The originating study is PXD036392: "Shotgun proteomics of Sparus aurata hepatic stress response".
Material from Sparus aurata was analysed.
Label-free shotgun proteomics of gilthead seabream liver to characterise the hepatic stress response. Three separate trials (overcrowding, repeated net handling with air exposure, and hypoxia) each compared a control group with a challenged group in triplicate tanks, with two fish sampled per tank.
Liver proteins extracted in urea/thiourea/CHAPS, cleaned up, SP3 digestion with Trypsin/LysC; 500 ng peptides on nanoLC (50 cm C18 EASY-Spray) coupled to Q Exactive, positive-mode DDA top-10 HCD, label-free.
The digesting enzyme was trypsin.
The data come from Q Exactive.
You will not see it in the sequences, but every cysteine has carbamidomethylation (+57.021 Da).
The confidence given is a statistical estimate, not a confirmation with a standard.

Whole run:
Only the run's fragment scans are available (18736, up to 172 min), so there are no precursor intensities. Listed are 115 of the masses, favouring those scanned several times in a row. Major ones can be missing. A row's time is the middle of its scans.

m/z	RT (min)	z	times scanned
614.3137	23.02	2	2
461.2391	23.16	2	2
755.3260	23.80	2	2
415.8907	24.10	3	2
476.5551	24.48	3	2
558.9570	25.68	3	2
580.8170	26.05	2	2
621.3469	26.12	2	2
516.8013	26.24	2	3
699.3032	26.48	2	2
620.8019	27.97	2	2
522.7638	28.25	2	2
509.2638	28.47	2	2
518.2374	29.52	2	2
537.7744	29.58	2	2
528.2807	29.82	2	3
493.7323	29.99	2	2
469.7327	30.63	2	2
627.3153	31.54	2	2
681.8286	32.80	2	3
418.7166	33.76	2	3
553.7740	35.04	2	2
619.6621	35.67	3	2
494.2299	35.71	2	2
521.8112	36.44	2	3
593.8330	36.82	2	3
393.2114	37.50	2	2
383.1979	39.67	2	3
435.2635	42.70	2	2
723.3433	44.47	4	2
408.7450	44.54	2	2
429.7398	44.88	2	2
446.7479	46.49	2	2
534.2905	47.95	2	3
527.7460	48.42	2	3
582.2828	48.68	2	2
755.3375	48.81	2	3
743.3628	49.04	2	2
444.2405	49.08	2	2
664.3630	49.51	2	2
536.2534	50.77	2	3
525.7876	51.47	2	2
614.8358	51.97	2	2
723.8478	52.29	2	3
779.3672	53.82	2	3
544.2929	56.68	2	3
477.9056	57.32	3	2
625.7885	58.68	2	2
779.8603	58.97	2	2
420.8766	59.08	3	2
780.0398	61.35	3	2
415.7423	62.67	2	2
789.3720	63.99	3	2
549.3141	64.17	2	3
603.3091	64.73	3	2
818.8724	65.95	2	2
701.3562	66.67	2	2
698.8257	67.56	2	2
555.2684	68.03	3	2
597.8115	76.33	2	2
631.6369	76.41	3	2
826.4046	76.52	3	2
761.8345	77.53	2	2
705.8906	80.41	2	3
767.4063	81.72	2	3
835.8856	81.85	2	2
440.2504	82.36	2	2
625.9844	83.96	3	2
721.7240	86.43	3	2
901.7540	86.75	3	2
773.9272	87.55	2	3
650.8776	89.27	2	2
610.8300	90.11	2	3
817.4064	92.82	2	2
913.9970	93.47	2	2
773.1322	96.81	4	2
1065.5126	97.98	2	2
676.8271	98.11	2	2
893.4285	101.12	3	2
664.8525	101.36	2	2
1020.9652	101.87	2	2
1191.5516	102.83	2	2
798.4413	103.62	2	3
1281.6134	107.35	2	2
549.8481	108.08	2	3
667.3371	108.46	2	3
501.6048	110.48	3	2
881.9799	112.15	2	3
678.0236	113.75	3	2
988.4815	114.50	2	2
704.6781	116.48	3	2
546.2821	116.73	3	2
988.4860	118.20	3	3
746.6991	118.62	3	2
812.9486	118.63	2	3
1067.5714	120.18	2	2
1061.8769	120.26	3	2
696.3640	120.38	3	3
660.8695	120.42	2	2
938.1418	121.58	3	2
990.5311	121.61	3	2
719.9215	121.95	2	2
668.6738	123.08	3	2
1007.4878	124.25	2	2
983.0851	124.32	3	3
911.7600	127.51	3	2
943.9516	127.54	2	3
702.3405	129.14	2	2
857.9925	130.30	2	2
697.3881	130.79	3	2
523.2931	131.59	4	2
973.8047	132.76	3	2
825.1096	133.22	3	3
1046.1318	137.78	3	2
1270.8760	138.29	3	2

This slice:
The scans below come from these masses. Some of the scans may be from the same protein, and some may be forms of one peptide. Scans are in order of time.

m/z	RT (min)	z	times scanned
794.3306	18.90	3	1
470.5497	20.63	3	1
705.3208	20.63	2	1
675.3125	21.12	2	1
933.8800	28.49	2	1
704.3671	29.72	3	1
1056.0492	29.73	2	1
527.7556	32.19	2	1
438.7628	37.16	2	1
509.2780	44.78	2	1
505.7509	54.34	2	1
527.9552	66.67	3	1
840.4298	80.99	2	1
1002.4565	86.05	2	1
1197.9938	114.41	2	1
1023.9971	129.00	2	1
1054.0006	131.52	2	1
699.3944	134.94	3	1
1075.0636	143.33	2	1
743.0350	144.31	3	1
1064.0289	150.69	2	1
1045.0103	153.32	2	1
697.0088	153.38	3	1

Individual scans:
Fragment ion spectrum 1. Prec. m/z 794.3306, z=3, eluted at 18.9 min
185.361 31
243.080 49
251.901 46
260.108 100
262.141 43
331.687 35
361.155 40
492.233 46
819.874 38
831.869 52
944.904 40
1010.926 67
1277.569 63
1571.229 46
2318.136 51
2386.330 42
Peptide: MQTDQDEQQGQGDGNKETEDK - probable
From: Heat shock protein 4b (HSPA4, A0A671WZW0)
What each peak is:
  243.08 b2-NH3
  260.11 b2
  262.14 y2
  361.16 b3
  492.23 y4
  831.87 y15^2
  944.90 y17-NH3^2
  1010.93 y18^2
  1277.57 y12

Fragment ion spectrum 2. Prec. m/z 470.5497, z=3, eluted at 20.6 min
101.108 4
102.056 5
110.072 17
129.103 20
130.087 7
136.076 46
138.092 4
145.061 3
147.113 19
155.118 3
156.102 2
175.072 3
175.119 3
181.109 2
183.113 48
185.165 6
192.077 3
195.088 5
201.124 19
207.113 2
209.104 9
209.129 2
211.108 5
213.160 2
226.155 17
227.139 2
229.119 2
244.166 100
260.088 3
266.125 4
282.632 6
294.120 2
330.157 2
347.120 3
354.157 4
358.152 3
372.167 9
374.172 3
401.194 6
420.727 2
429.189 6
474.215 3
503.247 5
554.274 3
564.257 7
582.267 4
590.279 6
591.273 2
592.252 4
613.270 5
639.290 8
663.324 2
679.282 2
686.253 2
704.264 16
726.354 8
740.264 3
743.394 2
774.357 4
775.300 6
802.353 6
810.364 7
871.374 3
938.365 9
Peptide: EVYAHGYSSGDPK - secure
From: Glutathione S-transferase 3, mitochondrial (MGST3, A0A671W1S7)
What each peak is:
  101.11 immonium K
  102.06 a1
  110.07 immonium H
  129.10 y1-H2O
  130.09 y1-NH3
  136.08 immonium Y
  145.06 int SG
  147.11 y1
  175.07 int SS
  181.11 int AH-CO
  195.09 int HG
  201.12 a2
  209.10 int AH
  211.11 b2-H2O
  226.16 y2-H2O
  227.14 y2-NH3
  229.12 b2
  244.17 y2
  260.09 int SGD
  266.13 int AHG
  347.12 int SSGD
  358.15 int HGY
  372.17 int YAH
  374.17 b3-H2O
  429.19 int YAHG
  474.22 y9^2
  503.25 y5
  582.27 b5-H2O
  590.28 y6
  639.29 b6-H2O
  802.35 b7-H2O
  810.36 y8

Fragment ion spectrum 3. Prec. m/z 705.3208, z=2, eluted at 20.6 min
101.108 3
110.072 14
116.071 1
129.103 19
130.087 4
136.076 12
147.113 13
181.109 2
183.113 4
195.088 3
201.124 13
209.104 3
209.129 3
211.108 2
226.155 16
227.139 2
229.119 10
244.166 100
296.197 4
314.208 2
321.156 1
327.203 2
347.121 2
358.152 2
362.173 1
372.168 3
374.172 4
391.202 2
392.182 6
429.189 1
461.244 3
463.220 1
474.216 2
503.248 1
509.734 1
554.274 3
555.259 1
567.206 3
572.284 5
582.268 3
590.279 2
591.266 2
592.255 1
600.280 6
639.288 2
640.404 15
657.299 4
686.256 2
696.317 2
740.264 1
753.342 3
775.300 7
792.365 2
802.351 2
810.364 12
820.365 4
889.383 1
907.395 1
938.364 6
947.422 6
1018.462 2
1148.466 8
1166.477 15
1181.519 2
Same neutral mass as scan 2, at another charge and at about the same time. Recurring here: scan 2's b2, y1, y2, y5, y6, y8 and y9^2.
Peptide: EVYAHGYSSGDPK - secure
From: Glutathione S-transferase 3, mitochondrial (MGST3, A0A671W1S7)
What each peak is:
  101.11 immonium K
  110.07 immonium H
  129.10 y1-H2O
  130.09 y1-NH3
  136.08 immonium Y
  147.11 y1
  181.11 int AH-CO
  195.09 int HG
  201.12 a2
  209.10 int AH
  211.11 b2-H2O
  226.16 y2-H2O
  227.14 y2-NH3
  229.12 b2
  244.17 y2
  347.12 int SSGD
  358.15 int HGY
  372.17 int YAH
  374.17 b3-H2O
  392.18 b3
  429.19 int YAHG
  463.22 b4
  474.22 y9^2
  503.25 y5
  509.73 y10^2
  572.28 a5
  582.27 b5-H2O
  590.28 y6
  591.27 y11^2
  600.28 b5
  639.29 b6-H2O
  657.30 b6
  696.32 parent-H2O^2
  753.34 y7
  792.37 a7
  802.35 b7-H2O
  810.36 y8
  820.37 b7
  889.38 b8-H2O
  907.40 b8
  947.42 y9
  1018.46 y10
  1148.47 b11-H2O
  1166.48 b11
  1181.52 y11

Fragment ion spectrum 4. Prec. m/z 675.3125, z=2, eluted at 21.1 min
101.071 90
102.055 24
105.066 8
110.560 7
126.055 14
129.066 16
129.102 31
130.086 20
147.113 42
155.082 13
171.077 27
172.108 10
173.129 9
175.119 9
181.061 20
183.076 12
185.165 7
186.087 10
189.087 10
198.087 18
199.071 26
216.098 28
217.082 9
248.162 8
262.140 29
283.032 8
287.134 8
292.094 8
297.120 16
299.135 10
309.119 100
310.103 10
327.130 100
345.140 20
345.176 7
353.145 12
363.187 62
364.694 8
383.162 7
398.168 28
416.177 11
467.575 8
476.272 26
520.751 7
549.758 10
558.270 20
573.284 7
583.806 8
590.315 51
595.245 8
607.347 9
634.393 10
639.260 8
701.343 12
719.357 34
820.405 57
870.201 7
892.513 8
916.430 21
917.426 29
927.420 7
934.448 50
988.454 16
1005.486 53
Peptide: ESQANTENLTDK - secure
From: N-alpha-acetyltransferase 15, NatA auxiliary subunit a (NAA15, A0A671VBG6)
What each peak is:
  101.07 immonium Q
  102.06 a1
  129.10 y1-H2O
  130.09 y1-NH3
  147.11 y1
  186.09 int AN
  189.09 a2
  198.09 int SQ-H2O
  199.07 b2-H2O
  216.10 int SQ
  217.08 b2
  262.14 y2
  287.13 int SQA
  327.13 b3-H2O
  345.14 b3
  345.18 y3-H2O
  363.19 y3
  398.17 b4-H2O
  416.18 b4
  476.27 y4
  558.27 y10-H2O^2
  573.28 y5-NH3
  590.32 y5
  701.34 y6-H2O
  719.36 y6
  820.41 y7
  916.43 y8-H2O
  917.43 y8-NH3
  934.45 y8
  988.45 y9-NH3
  1005.49 y9

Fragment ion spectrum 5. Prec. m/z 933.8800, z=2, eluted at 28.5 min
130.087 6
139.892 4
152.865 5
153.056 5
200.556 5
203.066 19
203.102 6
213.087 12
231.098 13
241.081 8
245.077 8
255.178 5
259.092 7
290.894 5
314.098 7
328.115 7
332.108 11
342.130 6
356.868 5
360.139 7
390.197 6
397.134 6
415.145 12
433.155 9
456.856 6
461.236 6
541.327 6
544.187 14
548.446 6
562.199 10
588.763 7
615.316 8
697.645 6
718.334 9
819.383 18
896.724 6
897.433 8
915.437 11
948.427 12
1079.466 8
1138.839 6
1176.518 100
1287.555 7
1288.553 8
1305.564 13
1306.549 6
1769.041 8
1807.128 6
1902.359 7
Peptide: SDETEEPMETEQANEK - secure
From: Heat shock protein 4b (HSPA4, A0A671WZW0)
What each peak is:
  130.09 y1-NH3
  203.07 b2
  203.10 int ET-CO
  213.09 int ET-H2O
  231.10 int ET
  241.08 int EE-H2O
  245.08 int DE
  259.09 int EE
  314.10 b3-H2O
  332.11 b3
  342.13 int ETE-H2O
  360.14 int ETE
  390.20 y3
  415.15 b4-H2O
  433.16 b4
  461.24 y4
  544.19 b5-H2O
  562.20 b5
  588.76 y10^2
  718.33 y6
  819.38 y7
  948.43 y8
  1079.47 y9
  1176.52 y10
  1287.56 y11-H2O
  1288.55 y11-H2O+i
  1305.56 y11

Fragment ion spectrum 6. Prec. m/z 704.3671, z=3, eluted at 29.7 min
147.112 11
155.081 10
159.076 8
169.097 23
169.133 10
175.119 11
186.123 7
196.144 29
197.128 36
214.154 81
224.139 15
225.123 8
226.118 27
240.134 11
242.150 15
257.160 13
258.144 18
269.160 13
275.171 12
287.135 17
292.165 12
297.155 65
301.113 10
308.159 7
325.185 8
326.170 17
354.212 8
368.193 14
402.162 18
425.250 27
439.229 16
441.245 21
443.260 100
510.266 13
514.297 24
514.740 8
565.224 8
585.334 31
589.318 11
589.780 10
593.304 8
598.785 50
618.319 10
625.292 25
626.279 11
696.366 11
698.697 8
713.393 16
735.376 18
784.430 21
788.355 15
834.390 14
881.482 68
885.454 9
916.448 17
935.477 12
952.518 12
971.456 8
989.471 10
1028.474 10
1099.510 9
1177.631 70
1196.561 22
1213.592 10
Peptide: QITGQDYKPGAAPAQAAPAQK - secure
From: Bifunctional glutamate/proline--tRNA ligase (EPRS1, A0A671YUF6)
What each peak is:
  147.11 y1
  155.08 int PG
  159.08 int TG
  169.10 int AP
  214.15 a2
  224.14 b2-H2O
  225.12 b2-NH3
  226.12 int PGA
  240.13 int AAP
  242.15 b2
  257.16 y2-H2O
  258.14 y2-NH3
  275.17 y2
  287.14 int TGQ
  292.17 int YK
  297.16 int PAQ
  301.11 int GQD
  325.19 b3-H2O
  326.17 b3-NH3
  354.21 int KPGA
  368.19 int APAQ
  402.16 int TGQD
  425.25 y4-H2O
  439.23 int PAQAA
  441.25 y9^2
  443.26 y4
  510.27 b5-H2O
  514.30 y5
  585.33 y6
  589.32 y13^2
  625.29 b6-H2O
  626.28 b6-NH3
  696.37 y7-NH3
  698.70 parent-NH3^3
  713.39 y7
  784.43 y8
  788.36 b7-H2O
  881.48 y9
  916.45 b8-H2O
  935.48 y19^2
  952.52 y10
  1177.63 y13
  1213.59 b12-NH3

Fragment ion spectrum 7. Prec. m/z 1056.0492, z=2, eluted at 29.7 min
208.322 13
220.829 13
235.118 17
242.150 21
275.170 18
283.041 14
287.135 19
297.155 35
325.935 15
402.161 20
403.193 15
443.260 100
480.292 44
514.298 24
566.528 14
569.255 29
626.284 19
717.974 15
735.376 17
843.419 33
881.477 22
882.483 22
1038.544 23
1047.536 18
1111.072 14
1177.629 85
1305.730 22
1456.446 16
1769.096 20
Same neutral mass as scan 6, in a different charge state and at about the same time. Recurring here: scan 6's b2, y2, y4, y5, y9 and y13.
Peptide: QITGQDYKPGAAPAQAAPAQK - probable
From: Bifunctional glutamate/proline--tRNA ligase (EPRS1, A0A671YUF6)
What each peak is:
  242.15 b2
  275.17 y2
  287.14 int TGQ
  297.16 int PAQ
  402.16 int TGQD
  443.26 y4
  514.30 y5
  626.28 b6-NH3
  881.48 y9
  882.48 y9+i
  1047.54 parent-NH3^2
  1177.63 y13
  1305.73 y14

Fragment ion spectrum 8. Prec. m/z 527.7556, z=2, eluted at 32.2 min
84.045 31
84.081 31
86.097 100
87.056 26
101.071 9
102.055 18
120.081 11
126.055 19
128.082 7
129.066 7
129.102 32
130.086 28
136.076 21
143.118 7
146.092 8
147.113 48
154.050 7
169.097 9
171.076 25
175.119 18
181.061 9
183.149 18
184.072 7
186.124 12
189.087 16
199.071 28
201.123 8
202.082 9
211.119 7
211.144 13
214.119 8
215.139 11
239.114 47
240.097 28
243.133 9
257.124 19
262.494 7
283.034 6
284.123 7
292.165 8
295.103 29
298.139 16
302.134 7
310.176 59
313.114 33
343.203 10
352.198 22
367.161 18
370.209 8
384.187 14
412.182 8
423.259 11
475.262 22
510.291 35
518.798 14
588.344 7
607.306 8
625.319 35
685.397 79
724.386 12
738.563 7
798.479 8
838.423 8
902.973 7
Peptide: ESNVDSIYK - secure
From: Fibrinogen alpha chain (fga, A0A671UFZ0)
What each peak is:
  84.05 immonium E-H2O
  84.08 immonium K-NH3
  86.10 immonium L/I
  87.06 immonium N
  102.06 a1
  129.10 y1-H2O
  130.09 y1-NH3
  136.08 immonium Y
  147.11 y1
  189.09 a2
  199.07 b2-H2O
  284.12 int VDS-H2O
  292.17 y2-H2O
  302.13 int VDS
  310.18 y2
  313.11 b3-H2O
  412.18 b4-H2O
  423.26 y3
  510.29 y4
  607.31 y5-H2O
  625.32 y5
  724.39 y6
  838.42 y7

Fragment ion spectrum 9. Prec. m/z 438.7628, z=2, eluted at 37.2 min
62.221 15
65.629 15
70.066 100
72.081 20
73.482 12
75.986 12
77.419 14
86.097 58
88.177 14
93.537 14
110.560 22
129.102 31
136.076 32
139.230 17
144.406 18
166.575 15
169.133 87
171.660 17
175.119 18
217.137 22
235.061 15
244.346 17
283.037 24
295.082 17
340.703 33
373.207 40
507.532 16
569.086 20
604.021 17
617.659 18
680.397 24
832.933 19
Peptide: no peptide assigned

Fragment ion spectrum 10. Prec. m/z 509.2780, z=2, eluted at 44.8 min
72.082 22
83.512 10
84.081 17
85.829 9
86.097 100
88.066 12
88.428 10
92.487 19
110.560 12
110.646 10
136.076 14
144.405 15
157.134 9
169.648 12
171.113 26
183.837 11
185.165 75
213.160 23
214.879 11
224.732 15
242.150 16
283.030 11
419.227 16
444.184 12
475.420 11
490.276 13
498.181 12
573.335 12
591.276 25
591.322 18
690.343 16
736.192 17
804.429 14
Peptide: LGAANTPFAR - probable
From: Myeloid-specific peroxidase (mpx, A0A671YI18)
What each peak is:
  86.10 immonium L/I
  171.11 b2
  242.15 b3
  490.28 y4
  591.32 y5

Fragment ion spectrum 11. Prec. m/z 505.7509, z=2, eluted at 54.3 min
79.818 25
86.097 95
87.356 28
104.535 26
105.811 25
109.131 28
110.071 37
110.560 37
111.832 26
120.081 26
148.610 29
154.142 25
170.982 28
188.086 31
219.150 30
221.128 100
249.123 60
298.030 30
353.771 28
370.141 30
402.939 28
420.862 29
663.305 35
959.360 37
Peptide: TFVWNSEK - probable
From: Sodium/potassium-transporting ATPase subunit beta (ATP1B1, A0A671UZW6)
What each peak is:
  120.08 immonium F
  221.13 a2
  249.12 b2
  663.31 y5

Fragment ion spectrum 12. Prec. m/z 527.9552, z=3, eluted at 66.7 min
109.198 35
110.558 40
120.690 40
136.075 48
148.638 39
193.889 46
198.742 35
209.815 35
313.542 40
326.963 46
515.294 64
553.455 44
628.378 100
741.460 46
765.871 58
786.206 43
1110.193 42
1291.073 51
Peptide: IGNYGAQHILSGVPR - uncertain
From: Methylthioribose-1-phosphate isomerase (MRI1, A0A671TKU8), if the peptide is right
What each peak is:
  136.08 immonium Y
  515.29 y5
  628.38 y6
  741.46 y7

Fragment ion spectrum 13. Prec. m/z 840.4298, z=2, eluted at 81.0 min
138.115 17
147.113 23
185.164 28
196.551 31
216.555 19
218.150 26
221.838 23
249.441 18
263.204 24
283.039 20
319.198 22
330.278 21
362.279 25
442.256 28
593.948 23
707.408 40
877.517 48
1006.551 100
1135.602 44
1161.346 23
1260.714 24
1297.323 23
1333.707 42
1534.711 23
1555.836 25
Peptide: STTGPTEEGLFLQTAK - secure
From: Acyl-CoA dehydrogenase family member 11 (ACAD11, A0A671WI08)
What each peak is:
  147.11 y1
  218.15 y2
  319.20 y3
  707.41 y6
  877.52 y8
  1006.55 y9
  1135.60 y10
  1333.71 y12

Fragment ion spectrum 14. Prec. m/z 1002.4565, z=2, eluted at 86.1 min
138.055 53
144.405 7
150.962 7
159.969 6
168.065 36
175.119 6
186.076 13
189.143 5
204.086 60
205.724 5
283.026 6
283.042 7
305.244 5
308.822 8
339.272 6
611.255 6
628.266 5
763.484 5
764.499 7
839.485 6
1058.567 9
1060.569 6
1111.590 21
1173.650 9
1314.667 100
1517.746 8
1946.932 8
Peptide: no reliable match

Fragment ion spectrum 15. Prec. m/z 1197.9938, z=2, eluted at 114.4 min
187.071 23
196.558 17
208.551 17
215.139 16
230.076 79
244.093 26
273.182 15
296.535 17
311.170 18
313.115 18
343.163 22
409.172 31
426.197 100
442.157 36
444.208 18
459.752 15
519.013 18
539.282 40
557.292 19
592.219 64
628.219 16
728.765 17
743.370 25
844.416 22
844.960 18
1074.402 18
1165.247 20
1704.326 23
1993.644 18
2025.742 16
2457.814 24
Peptide: DNLTLWTSENQADEGETGDGEN - probable
From: Tyrosine 3-monooxygenase/tryptophan 5-monooxygenase activation protein beta (YWHAB, A0A671XKB9)
What each peak is:
  187.07 int AD
  215.14 int LT
  230.08 b2
  244.09 y2-H2O
  343.16 b3
  426.20 b4-H2O
  444.21 b4
  539.28 b5-H2O
  557.29 b5
  592.22 y6
  743.37 b6
  844.42 b7

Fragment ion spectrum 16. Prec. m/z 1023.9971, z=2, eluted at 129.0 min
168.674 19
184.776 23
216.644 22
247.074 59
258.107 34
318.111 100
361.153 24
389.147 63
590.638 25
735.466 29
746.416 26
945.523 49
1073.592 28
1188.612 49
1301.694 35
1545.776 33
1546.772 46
Peptide: MDAAIEDLN(deam)QSLNLLEEK - probable
From: glutathione transferase (gstt1a, A0A671X715)
What each peak is:
  247.07 b2
  258.11 int DAA
  318.11 b3
  361.15 a4
  389.15 b4
  945.52 y8
  1073.59 y9
  1188.61 y10
  1301.69 y11
  1545.78 y13
  1546.77 y13+i

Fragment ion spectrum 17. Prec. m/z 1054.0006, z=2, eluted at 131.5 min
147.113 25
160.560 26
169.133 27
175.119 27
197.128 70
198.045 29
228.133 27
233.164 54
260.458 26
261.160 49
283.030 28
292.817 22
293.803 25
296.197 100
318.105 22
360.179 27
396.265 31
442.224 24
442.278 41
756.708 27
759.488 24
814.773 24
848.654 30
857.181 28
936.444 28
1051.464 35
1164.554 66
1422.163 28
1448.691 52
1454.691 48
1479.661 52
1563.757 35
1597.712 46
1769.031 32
Peptide: GIGMWNGNILDYSDEPVAR - probable
From: Di-N-acetylchitobiase (CTBS, A0A671YW26)
What each peak is:
  175.12 y1
  228.13 b3
  442.28 y4
  936.44 y8
  1051.46 y9
  1164.55 y10
  1448.69 y13

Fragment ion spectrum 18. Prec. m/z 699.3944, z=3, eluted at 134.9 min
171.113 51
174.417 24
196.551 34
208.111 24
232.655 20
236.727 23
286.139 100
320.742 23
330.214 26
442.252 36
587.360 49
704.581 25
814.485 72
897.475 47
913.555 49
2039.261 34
Peptide: AVDLLLDSDQIVQVLGNKR - probable
From: Peroxiredoxin-5 (PRDX5, G0T336)
What each peak is:
  171.11 b2
  286.14 b3
  587.36 y5
  814.49 y7
  913.56 y8

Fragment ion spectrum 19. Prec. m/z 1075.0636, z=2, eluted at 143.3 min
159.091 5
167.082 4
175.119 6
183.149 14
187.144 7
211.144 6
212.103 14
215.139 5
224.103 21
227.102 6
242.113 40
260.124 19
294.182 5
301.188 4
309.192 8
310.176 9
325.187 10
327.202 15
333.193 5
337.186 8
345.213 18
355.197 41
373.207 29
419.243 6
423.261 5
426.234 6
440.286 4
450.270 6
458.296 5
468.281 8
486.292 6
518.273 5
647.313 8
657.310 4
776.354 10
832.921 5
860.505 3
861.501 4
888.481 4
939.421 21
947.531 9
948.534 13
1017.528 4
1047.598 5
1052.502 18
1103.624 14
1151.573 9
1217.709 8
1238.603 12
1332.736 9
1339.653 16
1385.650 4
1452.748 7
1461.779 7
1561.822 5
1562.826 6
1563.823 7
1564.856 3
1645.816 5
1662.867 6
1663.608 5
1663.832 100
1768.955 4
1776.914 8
Peptide: GTTIIPNLTSVLYEEGQWK - secure
From: Cytochrome P450, family 2, subfamily X, polypeptide 9 (LOC115586055, A0A671VJ39)
What each peak is:
  159.09 immonium W
  183.15 int IP-CO
  187.14 int TI-CO
  211.14 int IP
  212.10 int PN
  215.14 int TI
  242.11 b3-H2O
  260.12 b3
  325.19 int IPN
  333.19 y2
  345.21 a4
  355.20 b4-H2O
  373.21 b4
  426.23 int PNLT
  458.30 a5
  468.28 b5-H2O
  486.29 b5
  518.27 y4
  647.31 y5
  776.35 y6
  939.42 y7
  1052.50 y8
  1151.57 y9
  1238.60 y10
  1339.65 y11
  1452.75 y12
  1645.82 y14-H2O
  1663.83 y14
  1776.91 y15
Probable co-eluting peptide: SGEPITTEDLGVSGALTVLMR (2+, m/z 1073.56): y1 175.12, y3 419.24, y8 860.51, y9 947.53, y11 1103.62, y15 1561.82, y16 1662.87

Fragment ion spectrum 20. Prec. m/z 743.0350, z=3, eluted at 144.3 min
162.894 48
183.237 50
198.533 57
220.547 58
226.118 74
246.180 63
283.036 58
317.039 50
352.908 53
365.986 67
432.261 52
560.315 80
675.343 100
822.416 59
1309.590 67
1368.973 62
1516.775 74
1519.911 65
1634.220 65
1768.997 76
Peptide: ATAVELGYLTEEQFDQWVK - probable
From: Fumarate hydratase, mitochondrial (FH, A0A671VNF3)
What each peak is:
  226.12 b3-H2O
  246.18 y2
  432.26 y3
  560.32 y4
  675.34 y5
  822.42 y6
  1309.59 y10

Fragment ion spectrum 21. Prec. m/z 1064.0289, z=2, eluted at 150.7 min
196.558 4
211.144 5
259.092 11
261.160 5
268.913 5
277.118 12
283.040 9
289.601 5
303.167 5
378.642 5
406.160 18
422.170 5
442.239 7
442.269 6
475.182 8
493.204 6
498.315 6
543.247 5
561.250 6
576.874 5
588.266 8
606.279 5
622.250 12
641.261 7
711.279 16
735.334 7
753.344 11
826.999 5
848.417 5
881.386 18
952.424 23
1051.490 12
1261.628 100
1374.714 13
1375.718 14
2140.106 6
Peptide: LSFEEFLPLVAGLSMACDK - secure
From: Protein S100-A1-like (LOC115566668, A0A671W834)
What each peak is:
  211.14 int LP
  259.09 int EE
  261.16 int FL
  277.12 int FE
  406.16 int FEE
  422.17 y3
  493.20 y4
  588.27 b5-H2O
  606.28 b5
  711.28 y6
  735.33 b6-H2O
  753.34 b6
  848.42 b7-H2O
  881.39 y8
  952.42 y9
  1051.49 y10
  1261.63 y12
  1374.71 y13
  1375.72 y13+i

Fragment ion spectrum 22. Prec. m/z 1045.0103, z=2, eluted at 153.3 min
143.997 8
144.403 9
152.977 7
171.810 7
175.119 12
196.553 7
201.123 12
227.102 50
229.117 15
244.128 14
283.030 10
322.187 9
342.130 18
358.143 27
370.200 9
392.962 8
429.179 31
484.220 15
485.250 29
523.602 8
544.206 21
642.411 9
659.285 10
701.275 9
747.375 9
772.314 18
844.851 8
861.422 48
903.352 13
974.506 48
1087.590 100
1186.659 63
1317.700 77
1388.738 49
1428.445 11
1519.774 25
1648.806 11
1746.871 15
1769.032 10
Peptide: DLDPEMAMVLINYVYFR - secure
From: Serpin peptidase inhibitor, clade A (alpha-1 antiproteinase, antitrypsin), member 1 (SERPINA4, A0A671VHN9)
What each peak is:
  175.12 y1
  201.12 a2
  227.10 int PE
  229.12 b2
  322.19 y2
  342.13 int DPE
  358.14 int PEM
  429.18 int PEMA
  485.25 y3
  659.29 int PEMAMV
  701.28 b6
  747.38 y5
  772.31 b7
  861.42 y6
  903.35 b8
  974.51 y7
  1087.59 y8
  1186.66 y9
  1317.70 y10
  1388.74 y11
  1519.77 y12
  1648.81 y13

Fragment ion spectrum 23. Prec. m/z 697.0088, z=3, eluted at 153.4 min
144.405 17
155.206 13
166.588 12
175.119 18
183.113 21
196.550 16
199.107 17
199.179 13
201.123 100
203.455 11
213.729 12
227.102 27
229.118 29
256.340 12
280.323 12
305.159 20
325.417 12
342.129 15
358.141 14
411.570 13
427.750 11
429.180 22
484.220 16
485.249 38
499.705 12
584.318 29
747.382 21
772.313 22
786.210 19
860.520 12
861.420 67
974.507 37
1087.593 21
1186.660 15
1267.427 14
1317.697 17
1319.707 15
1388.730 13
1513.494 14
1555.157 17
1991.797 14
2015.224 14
Same neutral mass as scan 22, at another charge and at about the same time. Recurring here: that scan's y3, y5, y6, y7, y8, y9, y10 and y11.
Peptide: DLDPEMAMVLINYVYFR - secure
From: Serpin peptidase inhibitor, clade A (alpha-1 antiproteinase, antitrypsin), member 1 (SERPINA4, A0A671VHN9)
What each peak is:
  175.12 y1
  199.11 int PE-CO
  201.12 a2
  227.10 int PE
  229.12 b2
  305.16 y2-NH3
  342.13 int DPE
  358.14 int PEM
  429.18 int PEMA
  485.25 y3
  584.32 y4
  747.38 y5
  772.31 b7
  861.42 y6
  974.51 y7
  1087.59 y8
  1186.66 y9
  1317.70 y10
  1388.73 y11

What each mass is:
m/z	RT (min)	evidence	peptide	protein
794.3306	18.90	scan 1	MQTDQDEQQGQGDGNKETEDK	HSPA4
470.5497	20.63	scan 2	EVYAHGYSSGDPK	MGST3
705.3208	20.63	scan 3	EVYAHGYSSGDPK	MGST3
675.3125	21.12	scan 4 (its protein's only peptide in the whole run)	ESQANTENLTDK	NAA15 (rests on one peptide)
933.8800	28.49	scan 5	SDETEEPMETEQANEK	HSPA4
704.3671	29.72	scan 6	QITGQDYKPGAAPAQAAPAQK	EPRS1
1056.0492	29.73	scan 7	QITGQDYKPGAAPAQAAPAQK	EPRS1
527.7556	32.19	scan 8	ESNVDSIYK	fga
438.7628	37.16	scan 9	not assigned	-
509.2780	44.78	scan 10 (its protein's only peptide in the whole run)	LGAANTPFAR	mpx (rests on one peptide)
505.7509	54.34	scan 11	TFVWNSEK	ATP1B1
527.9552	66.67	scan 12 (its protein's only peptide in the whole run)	IGNYGAQHILSGVPR (uncertain)	MRI1, if the peptide is right (rests on one peptide)
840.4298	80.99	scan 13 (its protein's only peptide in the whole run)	STTGPTEEGLFLQTAK	ACAD11 (rests on one peptide)
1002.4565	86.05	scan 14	not assigned	-
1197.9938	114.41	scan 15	DNLTLWTSENQADEGETGDGEN	YWHAB
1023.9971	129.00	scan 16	MDAAIEDLN(deam)QSLNLLEEK	gstt1a
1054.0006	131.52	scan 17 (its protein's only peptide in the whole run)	GIGMWNGNILDYSDEPVAR	CTBS (rests on one peptide)
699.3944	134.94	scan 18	AVDLLLDSDQIVQVLGNKR	PRDX5
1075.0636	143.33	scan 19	GTTIIPNLTSVLYEEGQWK	Cytochrome P450, family 2, subfamily X, polypeptide 9 (A0A671VJ39)
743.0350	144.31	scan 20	ATAVELGYLTEEQFDQWVK	Fumarate hydratase, mitochondrial (A0A671VNF3)
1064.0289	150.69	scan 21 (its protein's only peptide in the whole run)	LSFEEFLPLVAGLSMACDK	Protein S100-A1-like (A0A671W834) (rests on one peptide)
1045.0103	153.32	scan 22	DLDPEMAMVLINYVYFR	SERPINA4
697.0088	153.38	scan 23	DLDPEMAMVLINYVYFR	SERPINA4

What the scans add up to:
- Scans 1 and 5: 2 peptides of Heat shock protein 4b (HSPA4, A0A671WZW0). These scans cover residues 503-518 and 524-544 of its 844 residues.